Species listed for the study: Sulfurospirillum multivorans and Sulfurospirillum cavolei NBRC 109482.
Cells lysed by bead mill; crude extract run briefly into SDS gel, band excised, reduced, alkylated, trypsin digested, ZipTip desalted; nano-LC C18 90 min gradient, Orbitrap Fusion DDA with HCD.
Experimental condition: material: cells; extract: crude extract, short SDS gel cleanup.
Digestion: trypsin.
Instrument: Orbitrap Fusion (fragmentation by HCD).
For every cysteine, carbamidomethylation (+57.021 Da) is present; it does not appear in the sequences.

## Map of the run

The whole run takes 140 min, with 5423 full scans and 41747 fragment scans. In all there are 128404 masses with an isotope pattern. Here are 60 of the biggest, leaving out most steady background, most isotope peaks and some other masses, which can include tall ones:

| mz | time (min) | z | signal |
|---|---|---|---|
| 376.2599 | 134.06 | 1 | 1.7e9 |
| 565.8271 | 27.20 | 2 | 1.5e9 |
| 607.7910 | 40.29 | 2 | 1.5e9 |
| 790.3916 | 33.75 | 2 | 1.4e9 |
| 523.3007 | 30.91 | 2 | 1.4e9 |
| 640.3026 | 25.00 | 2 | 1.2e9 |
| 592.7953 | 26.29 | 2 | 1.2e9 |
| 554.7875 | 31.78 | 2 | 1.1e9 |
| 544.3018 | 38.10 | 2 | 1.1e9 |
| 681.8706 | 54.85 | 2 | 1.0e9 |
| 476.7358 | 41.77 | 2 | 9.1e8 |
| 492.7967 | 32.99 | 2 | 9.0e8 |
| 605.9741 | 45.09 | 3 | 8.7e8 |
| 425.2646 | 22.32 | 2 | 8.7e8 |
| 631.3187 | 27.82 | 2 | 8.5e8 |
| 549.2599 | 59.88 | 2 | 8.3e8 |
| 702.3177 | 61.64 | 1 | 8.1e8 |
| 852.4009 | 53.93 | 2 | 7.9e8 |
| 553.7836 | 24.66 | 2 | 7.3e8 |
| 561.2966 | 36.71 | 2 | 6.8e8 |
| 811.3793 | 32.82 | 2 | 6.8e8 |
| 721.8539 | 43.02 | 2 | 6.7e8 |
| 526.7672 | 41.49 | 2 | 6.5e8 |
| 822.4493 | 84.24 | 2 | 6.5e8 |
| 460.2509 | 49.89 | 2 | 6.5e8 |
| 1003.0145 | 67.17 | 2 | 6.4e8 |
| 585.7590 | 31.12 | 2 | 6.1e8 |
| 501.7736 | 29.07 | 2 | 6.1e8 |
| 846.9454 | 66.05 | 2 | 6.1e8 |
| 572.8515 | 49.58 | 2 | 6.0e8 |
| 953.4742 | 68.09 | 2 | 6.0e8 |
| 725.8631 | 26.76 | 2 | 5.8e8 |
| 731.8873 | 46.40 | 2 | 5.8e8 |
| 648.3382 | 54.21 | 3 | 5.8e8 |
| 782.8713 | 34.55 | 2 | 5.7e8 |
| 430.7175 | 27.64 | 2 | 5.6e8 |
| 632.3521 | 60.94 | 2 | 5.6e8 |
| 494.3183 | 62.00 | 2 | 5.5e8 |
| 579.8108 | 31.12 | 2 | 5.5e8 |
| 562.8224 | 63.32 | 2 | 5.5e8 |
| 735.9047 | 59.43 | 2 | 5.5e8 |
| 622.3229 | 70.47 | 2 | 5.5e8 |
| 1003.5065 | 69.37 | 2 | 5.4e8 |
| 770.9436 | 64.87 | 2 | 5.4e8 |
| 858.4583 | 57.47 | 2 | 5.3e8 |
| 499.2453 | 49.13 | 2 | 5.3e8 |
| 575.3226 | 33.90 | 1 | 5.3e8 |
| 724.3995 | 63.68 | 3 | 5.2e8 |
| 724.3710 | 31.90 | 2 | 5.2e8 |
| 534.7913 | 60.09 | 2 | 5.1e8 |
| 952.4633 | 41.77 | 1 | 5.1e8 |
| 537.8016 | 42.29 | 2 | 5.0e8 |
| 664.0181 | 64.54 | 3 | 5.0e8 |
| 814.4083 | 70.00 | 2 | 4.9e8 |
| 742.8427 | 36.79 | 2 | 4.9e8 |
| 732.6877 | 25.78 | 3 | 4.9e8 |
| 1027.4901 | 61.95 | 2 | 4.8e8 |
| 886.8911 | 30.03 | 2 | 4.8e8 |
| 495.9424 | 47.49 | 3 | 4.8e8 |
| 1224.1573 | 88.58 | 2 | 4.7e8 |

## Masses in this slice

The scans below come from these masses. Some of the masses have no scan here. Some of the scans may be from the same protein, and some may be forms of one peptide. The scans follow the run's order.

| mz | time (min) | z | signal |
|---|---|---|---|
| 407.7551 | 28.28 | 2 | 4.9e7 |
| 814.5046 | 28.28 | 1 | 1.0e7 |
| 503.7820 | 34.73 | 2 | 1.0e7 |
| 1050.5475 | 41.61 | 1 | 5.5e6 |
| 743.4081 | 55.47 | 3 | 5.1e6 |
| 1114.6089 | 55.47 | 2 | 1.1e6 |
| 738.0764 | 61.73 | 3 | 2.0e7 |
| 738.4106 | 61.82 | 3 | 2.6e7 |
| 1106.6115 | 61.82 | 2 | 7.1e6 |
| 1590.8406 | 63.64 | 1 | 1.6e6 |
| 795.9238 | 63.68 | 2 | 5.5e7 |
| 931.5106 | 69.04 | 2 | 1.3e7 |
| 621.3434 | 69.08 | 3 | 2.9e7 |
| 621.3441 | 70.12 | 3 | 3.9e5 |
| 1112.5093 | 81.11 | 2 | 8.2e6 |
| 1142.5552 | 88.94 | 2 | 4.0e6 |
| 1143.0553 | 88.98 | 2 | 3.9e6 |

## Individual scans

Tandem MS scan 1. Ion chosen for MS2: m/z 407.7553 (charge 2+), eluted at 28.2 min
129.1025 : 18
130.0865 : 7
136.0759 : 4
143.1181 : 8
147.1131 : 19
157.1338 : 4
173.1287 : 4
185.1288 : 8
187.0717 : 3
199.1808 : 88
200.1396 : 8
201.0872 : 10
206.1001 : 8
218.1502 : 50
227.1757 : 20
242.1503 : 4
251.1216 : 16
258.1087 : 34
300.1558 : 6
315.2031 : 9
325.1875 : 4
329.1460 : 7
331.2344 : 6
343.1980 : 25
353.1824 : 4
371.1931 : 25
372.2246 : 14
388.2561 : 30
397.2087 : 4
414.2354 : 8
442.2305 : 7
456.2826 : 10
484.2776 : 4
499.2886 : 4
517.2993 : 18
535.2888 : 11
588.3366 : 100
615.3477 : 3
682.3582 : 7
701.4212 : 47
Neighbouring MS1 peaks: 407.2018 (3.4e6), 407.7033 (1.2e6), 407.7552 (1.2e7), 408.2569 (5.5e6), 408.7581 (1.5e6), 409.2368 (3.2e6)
Interpreted peaks:
y6	588.34
a2	199.18
y2	218.15
y7	701.42
int. AEG	258.11
y4	388.26
int. LAEG	371.19
b2	227.18
y1	147.11
y1-H2O	129.10
y5	517.30
int. AE	201.09
a5	456.28
y2-H2O	200.14
int. LA	185.13
y1-NH3	130.09
y3	331.23
int. EGI	300.16
y5-H2O	499.29
int. LA-CO	157.13
b5	484.28
int. GIA	242.15
int. EG	187.07
Call: ILAEGIAK
P(correct): 99%

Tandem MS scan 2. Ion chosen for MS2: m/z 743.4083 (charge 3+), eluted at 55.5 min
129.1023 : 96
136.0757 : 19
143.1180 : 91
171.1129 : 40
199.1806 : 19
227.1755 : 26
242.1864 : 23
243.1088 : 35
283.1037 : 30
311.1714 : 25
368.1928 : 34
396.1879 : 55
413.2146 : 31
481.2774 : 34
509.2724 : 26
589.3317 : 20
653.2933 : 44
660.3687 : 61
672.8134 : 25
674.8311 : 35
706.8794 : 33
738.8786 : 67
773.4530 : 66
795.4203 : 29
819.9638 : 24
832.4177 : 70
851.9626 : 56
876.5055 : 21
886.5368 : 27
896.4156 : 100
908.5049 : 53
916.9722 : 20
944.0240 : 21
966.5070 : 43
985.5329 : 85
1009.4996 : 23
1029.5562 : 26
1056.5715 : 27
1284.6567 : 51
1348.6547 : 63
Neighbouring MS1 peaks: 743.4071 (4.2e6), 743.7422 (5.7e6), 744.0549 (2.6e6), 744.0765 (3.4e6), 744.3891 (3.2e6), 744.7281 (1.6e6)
Interpreted peaks:
y8	896.42
a2	143.12
y8-CH4SO	832.42
y13(2+)	738.88
y12	1348.65
y15(2+)	851.96
b5-NH3	396.19
y16(2+)	908.50
y12-CH4SO	1284.66
y5	653.29
b2	171.11
int. NQ	243.11
y12(2+)	674.83
y13-CH4SO(2+)	706.88
b5	413.21
y14(2+)	795.42
b6-NH3	509.27
y19(2+)	1029.56
int. IL	227.18
y15-CH4SO(2+)	819.96
int. IK	242.19
y9	1009.50
y16-CH4SO(2+)	876.51
y17(2+)	944.02
int. IL-CO	199.18
Call: GIGNAILIKPNQIGSVTETM(+15.99)R
P(correct): 99%
Looks chimeric with: DTIKHNQGEYSAIIAETIAR, 3+, precursor 744.05. Ions: y5 589.33, y6 660.37, y7 773.45, y8 886.54

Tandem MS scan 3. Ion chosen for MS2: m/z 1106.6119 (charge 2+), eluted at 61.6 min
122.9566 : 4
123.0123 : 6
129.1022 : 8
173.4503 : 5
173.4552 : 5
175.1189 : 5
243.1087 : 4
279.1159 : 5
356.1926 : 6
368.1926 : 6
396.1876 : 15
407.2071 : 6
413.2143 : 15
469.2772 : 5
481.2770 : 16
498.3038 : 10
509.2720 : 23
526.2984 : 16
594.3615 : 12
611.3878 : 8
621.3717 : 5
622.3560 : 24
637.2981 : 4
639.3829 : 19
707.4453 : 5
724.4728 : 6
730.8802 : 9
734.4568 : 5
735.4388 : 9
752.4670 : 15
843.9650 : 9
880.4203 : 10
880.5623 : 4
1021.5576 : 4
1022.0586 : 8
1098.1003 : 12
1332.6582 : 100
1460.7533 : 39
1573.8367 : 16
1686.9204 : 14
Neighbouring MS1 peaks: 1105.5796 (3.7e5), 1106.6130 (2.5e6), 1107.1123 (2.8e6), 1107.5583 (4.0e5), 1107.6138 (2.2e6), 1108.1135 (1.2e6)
Against scan 2, the neutral mass is about 15.99 Da lighter. Recurring here: scan 2's b5. Shifted by that mass, divided by the ion's charge: that scan's y5 to 637.30, y8 to 880.42, y12 to 1332.66, y13(2+) to 730.88, y15(2+) to 843.97.
Interpreted peaks:
y12	1332.66
y13	1460.75
b7-NH3	622.36
b6-NH3	509.27
b7	639.38
b6	526.30
y14	1573.84
b5-NH3	396.19
b8	752.47
b5	413.21
y15	1686.92
precursor-NH3(2+)	1098.10
y8	880.42
a6	498.30
b8-NH3	735.44
y13(2+)	730.88
y15(2+)	843.97
a7	611.39
y19(2+) M+1	1022.06
int. NQI	356.19
y3	407.21
a8	724.47
b7-H2O	621.37
y1	175.12
b8-H2O	734.46
y5	637.30
y19(2+)	1021.56
b9	880.56
int. NQ	243.11
Call: GIGNAILIKPNQIGSVTETMR
P(correct): 99%

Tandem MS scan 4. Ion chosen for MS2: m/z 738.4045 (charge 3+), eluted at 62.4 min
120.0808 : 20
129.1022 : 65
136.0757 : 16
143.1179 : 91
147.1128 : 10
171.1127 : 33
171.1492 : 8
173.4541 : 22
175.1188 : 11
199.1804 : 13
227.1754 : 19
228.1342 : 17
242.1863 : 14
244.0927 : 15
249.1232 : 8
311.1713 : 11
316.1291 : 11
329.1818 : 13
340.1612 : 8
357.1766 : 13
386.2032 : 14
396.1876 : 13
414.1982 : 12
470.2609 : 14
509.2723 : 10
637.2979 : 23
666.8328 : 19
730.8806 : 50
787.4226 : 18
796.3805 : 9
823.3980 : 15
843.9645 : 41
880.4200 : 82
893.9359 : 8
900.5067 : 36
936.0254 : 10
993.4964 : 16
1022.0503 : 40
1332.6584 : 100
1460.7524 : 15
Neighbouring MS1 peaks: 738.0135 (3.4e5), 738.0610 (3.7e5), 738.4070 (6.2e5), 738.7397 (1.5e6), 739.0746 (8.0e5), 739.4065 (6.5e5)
Compared with scan 3, this peptide measures about 0.98 Da heavier. Recurring here: that scan's y1, y5, y8, y12, y13, y13(2+) and y15(2+). Shifted by that mass, divided by the ion's charge: scan 3's b5 to 414.20, y19(2+) to 1022.05.
Interpreted peaks:
y12	1332.66
a2	143.12
y8	880.42
y13(2+)	730.88
y15(2+)	843.96
y19(2+)	1022.05
y16(2+)	900.51
b2	171.11
y5	637.30
y12(2+)	666.83
int. IL	227.18
y14(2+)	787.42
b3	228.13
y9	993.50
y7	823.40
int. GN(+0.98)A	244.09
y13	1460.75
a5	386.20
int. IK	242.19
b5-H2O	396.19
int. IL-CO	199.18
int. IGN(+0.98)A	357.18
b5	414.20
y1	175.12
y17(2+)	936.03
b6-H2O	509.27
int. PNQ	340.16
Call: GIGN(+0.98)AILIKPNQIGSVTETMR
P(correct): 90%

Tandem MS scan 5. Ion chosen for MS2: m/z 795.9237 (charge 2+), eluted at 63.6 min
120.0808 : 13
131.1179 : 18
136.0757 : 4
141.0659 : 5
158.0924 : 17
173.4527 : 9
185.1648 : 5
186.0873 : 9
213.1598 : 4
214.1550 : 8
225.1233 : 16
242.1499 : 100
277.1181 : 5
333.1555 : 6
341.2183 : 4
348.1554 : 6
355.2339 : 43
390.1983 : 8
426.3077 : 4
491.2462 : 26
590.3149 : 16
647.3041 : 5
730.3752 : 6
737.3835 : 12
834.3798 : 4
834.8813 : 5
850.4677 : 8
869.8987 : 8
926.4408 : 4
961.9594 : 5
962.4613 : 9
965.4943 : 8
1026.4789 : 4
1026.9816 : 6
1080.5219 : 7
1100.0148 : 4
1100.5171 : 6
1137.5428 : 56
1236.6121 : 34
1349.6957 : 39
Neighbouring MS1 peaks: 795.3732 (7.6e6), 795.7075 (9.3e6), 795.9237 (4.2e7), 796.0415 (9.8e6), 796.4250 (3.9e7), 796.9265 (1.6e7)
Interpreted peaks:
b2	242.15
y10	1137.54
b3	355.23
y12	1349.70
y11	1236.61
y4	491.25
b2-NH3	225.12
y5	590.31
imm. F	120.08
y6	737.38
y8	965.49
y7	850.47
y3	390.20
a2	214.16
y9	1080.52
y13-H2O(2+)	730.38
int. LV-CO	185.16
int. QLV	341.22
int. LV	213.16
Call: IQLVGDDLFVTNEK
P(correct): 99%

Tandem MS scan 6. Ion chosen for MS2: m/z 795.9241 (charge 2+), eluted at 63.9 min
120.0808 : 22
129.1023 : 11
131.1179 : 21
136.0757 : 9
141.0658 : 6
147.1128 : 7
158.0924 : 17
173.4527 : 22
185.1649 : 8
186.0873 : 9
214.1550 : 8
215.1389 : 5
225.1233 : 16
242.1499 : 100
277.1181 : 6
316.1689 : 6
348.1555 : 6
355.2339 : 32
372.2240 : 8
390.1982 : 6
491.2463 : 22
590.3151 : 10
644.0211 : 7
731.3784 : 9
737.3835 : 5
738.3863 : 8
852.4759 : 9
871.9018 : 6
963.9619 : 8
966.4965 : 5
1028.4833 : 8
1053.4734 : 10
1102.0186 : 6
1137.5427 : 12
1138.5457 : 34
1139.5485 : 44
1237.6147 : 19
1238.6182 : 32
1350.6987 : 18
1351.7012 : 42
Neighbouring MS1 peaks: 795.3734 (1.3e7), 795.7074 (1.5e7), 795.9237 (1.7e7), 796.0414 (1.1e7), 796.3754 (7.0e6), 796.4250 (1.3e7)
The same precursor as scan 5 and at about the same time. Shared peaks include that scan's b2, b3, y3, y4, y5, y6 and y10.
Interpreted peaks:
b2	242.15
b3	355.23
y4	491.25
imm. F	120.08
b2-NH3	225.12
y10	1137.54
y1-H2O	129.10
y5	590.32
a2	214.16
y1	147.11
y3	390.20
y6	737.38
Call: IQLVGDDLFVTNEK
P(correct): 99%

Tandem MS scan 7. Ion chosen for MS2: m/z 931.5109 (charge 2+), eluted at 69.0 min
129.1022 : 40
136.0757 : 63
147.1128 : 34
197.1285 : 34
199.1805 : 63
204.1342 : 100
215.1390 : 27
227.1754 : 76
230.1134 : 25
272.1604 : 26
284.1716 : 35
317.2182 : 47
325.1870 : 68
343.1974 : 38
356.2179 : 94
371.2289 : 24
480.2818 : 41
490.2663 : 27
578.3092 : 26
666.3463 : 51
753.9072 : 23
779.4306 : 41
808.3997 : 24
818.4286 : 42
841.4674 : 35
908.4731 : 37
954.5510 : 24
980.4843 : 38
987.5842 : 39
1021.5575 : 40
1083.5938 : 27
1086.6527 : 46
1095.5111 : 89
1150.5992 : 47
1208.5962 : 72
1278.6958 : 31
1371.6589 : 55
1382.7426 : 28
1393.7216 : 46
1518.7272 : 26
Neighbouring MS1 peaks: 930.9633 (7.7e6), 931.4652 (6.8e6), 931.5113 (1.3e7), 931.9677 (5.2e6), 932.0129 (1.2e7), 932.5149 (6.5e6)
Interpreted peaks:
y2	204.13
b3	356.22
b2	227.18
imm. Y	136.08
a2	199.18
y6	666.35
y3	317.22
y10	1150.60
y12	1393.72
y14(2+)	818.43
y4	480.28
y7	779.43
y1-H2O	129.10
y9	1021.56
y8	908.47
b7	841.47
y1	147.11
y11	1278.70
b12	1382.74
b9	1083.59
int. KEL	371.23
b8	954.55
y13(2+)	753.91
Call: LLEIDKELELGEYIGK
P(correct): 99%
Looks chimeric with: LTQFYIDTATEFFHK, 2+, precursor 930.96. Ions: b2 215.14, y2 284.17, b3 343.20, b4 490.27, y4 578.31, y6 808.40, y8 980.48, y9 1095.51, y10 1208.60, y11 1371.66, y12 1518.73

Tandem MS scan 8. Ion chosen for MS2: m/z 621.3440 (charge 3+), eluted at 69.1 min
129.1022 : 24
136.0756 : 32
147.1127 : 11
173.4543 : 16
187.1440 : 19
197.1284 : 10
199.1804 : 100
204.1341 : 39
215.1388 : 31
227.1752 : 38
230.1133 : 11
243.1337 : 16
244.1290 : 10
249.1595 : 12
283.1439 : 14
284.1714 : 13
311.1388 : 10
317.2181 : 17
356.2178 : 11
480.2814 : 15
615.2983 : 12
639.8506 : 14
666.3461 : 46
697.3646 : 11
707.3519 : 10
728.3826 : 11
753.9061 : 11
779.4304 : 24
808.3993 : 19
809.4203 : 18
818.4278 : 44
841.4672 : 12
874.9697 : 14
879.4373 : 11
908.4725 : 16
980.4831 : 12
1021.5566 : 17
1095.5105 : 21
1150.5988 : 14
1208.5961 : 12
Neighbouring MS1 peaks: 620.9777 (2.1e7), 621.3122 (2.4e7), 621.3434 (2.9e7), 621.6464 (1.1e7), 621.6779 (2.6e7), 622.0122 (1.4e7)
The same neutral mass as scan 7, in a different charge state and at about the same time. Shared peaks include scan 7's y4, y6, y7, y8, y9, y10, y13(2+) and y14(2+).
Interpreted peaks:
a2	199.18
y6	666.35
y14(2+)	818.43
y2	204.13
b2	227.18
imm. Y	136.08
y7	779.43
y1-H2O	129.10
y14-H2O(2+)	809.42
y3	317.22
y9	1021.56
y8	908.47
int. LE	243.13
y4	480.28
y10	1150.60
y11(2+)	639.85
y15(2+)	874.97
b7	841.47
y13(2+)	753.91
y12(2+)	697.36
y1	147.11
b3	356.22
int. DK	244.13
Call: LLEIDKELELGEYIGK
P(correct): 99%
Looks chimeric with: LTQFYIDTATEFFHK, 3+, precursor 620.98. Ions: b2 215.14, y2 284.17, y5 707.35, y6 808.40, y7 879.44, y8 980.48, y9 1095.51, y10 1208.60

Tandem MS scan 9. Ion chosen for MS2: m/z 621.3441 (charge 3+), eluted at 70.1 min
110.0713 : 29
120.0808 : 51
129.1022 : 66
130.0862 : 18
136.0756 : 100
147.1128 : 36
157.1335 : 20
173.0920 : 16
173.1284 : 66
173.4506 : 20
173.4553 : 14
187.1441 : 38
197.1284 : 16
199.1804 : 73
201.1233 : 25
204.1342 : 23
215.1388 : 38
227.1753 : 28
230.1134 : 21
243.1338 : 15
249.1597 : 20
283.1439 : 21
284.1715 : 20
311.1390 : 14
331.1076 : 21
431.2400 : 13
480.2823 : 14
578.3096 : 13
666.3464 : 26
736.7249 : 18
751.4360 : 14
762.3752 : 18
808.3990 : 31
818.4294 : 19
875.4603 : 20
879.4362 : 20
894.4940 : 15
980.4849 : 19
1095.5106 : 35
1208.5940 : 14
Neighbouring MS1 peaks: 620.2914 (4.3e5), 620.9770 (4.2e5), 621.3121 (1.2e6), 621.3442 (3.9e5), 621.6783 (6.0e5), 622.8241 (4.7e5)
The same precursor as scan 8. Shared peaks include scan 8's b2, y1, y2, y4, y6 and y14(2+).
Interpreted peaks:
imm. Y	136.08
a2	199.18
y1-H2O	129.10
y1	147.11
b2	227.18
y6	666.35
y2	204.13
y14(2+)	818.43
y1-NH3	130.09
y4	480.28
Call: LLEIDKELELGEYIGK
P(correct): 90%

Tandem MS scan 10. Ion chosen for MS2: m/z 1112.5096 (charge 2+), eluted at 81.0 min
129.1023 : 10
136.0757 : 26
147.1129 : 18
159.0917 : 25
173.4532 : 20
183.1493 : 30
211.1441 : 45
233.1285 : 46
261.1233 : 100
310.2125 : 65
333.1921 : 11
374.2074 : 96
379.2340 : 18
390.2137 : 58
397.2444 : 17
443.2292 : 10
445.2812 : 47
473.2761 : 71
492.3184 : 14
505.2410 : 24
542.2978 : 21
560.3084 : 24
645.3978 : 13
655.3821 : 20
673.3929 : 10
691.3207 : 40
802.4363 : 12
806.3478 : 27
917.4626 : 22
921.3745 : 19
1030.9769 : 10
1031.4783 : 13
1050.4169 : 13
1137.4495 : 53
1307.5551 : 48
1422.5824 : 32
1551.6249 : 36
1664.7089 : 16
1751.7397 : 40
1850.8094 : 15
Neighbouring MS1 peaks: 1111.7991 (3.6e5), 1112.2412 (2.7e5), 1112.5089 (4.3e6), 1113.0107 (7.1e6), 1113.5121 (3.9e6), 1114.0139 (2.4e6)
Interpreted peaks:
b2	261.12
b3	374.21
b4	473.28
int. PIV	310.21
y3	390.21
y9	1137.45
y11	1307.56
a4	445.28
a2	233.13
int. PI	211.14
y5	691.32
y15	1751.74
y13	1551.62
y12	1422.58
int. PI-CO	183.15
y6	806.35
imm. Y	136.08
imm. W	159.09
y4	505.24
b5	560.31
b8	917.46
b5-H2O	542.30
b6-H2O	655.38
y7	921.37
y1	147.11
int. PIVS	397.24
y14	1664.71
y16	1850.81
y18(2+) M+1	1031.48
a6	645.40
y8	1050.42
b7	802.44
y2	333.19
y1-H2O	129.10
b6	673.39
y18(2+)	1030.98
Call: YPIVSIEDGLSEDDWDGWK
P(correct): 99%

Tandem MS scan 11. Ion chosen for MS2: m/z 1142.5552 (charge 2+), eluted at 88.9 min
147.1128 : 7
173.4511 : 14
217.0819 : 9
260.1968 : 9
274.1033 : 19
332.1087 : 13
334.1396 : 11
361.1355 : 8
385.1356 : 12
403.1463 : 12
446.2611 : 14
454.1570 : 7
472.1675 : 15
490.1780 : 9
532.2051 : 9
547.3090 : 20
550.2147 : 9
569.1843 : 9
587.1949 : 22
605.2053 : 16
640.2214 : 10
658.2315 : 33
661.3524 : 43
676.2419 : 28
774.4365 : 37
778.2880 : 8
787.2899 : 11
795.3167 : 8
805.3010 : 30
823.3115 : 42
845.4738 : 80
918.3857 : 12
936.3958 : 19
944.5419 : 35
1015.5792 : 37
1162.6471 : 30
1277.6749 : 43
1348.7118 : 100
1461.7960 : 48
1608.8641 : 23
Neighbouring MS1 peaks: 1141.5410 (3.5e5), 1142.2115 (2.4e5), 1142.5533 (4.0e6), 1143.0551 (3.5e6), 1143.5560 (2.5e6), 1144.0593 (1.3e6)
Interpreted peaks:
y13	1348.71
y8	845.47
y14	1461.80
y12	1277.67
y6	661.35
b8	823.31
y7	774.44
y10	1015.58
y9	944.54
b7-H2O	658.23
y11	1162.65
b8-H2O	805.30
b7	676.24
y15	1608.86
b6-H2O	587.19
y5	547.31
b3	274.10
b9	936.40
b6	605.21
b5-H2O	472.17
y4	446.26
int. SED	332.11
int. GESE	403.15
b9-H2O	918.39
int. DAF	334.14
y2	260.20
b5	490.18
int. ES	217.08
a8	795.32
b4	361.14
y1	147.11
Call: SGESEDAFIADFAVALNTGEIK
P(correct): 99%

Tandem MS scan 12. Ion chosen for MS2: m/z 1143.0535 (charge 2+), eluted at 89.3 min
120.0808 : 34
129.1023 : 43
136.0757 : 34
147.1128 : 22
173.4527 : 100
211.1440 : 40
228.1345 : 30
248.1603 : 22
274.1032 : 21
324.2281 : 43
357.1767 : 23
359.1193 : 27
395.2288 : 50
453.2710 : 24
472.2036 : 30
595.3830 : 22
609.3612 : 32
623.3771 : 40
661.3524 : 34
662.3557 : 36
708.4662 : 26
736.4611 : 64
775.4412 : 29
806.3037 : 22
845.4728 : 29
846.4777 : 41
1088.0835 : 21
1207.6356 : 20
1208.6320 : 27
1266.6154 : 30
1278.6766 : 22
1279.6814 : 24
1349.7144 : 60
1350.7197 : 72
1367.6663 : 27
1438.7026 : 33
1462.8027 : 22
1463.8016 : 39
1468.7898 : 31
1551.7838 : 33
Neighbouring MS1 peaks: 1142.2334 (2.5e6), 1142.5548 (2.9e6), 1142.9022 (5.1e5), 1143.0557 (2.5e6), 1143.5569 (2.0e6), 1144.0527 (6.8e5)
Interpreted peaks:
y1-H2O	129.10
y8 M+1	846.48
y6 M+1	662.36
imm. F	120.08
y6	661.35
y8	845.47
y1	147.11
b3	274.10
Call: SGESEDAFIADFAVALNTGEIK via the M+1 peak
P(correct): 45%
Could also be: none of these (prob. 55%)

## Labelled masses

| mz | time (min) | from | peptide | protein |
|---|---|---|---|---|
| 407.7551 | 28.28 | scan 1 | ILAEGIAK | eno |
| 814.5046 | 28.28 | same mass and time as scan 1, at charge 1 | ILAEGIAK | eno |
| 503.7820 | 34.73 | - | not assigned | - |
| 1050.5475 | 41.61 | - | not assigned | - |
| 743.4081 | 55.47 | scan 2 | GIGNAILIKPNQIGSVTETM(+15.99)R | eno |
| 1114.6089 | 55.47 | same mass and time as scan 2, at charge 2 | GIGNAILIKPNQIGSVTETM(+15.99)R | eno |
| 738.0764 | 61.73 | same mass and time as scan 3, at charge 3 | GIGNAILIKPNQIGSVTETMR | eno |
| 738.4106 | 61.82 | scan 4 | GIGN(+0.98)AILIKPNQIGSVTETMR | eno |
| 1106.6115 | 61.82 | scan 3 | GIGNAILIKPNQIGSVTETMR | eno |
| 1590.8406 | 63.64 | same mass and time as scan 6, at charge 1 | IQLVGDDLFVTNEK | eno |
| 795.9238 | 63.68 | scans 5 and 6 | IQLVGDDLFVTNEK | eno |
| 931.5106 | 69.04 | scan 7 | LLEIDKELELGEYIGK | eno |
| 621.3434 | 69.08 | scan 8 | LLEIDKELELGEYIGK | eno |
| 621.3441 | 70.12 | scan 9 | LLEIDKELELGEYIGK | eno |
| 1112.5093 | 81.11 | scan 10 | YPIVSIEDGLSEDDWDGWK | eno |
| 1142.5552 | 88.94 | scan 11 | SGESEDAFIADFAVALNTGEIK | eno |
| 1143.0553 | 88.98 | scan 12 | SGESEDAFIADFAVALNTGEIK via the M+1 peak (only a guess) | eno, if the peptide is right |

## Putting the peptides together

- Scans 1, 2, 3, 4, 5, 6, 7, 8, 9, 10 and 11: 6 peptides of Enolase (eno, A0AA86ARF9). These scans cover residues 278-296, 306-348, 366-387 and 403-418 of its 423 residues. Scan 12 may belong here too.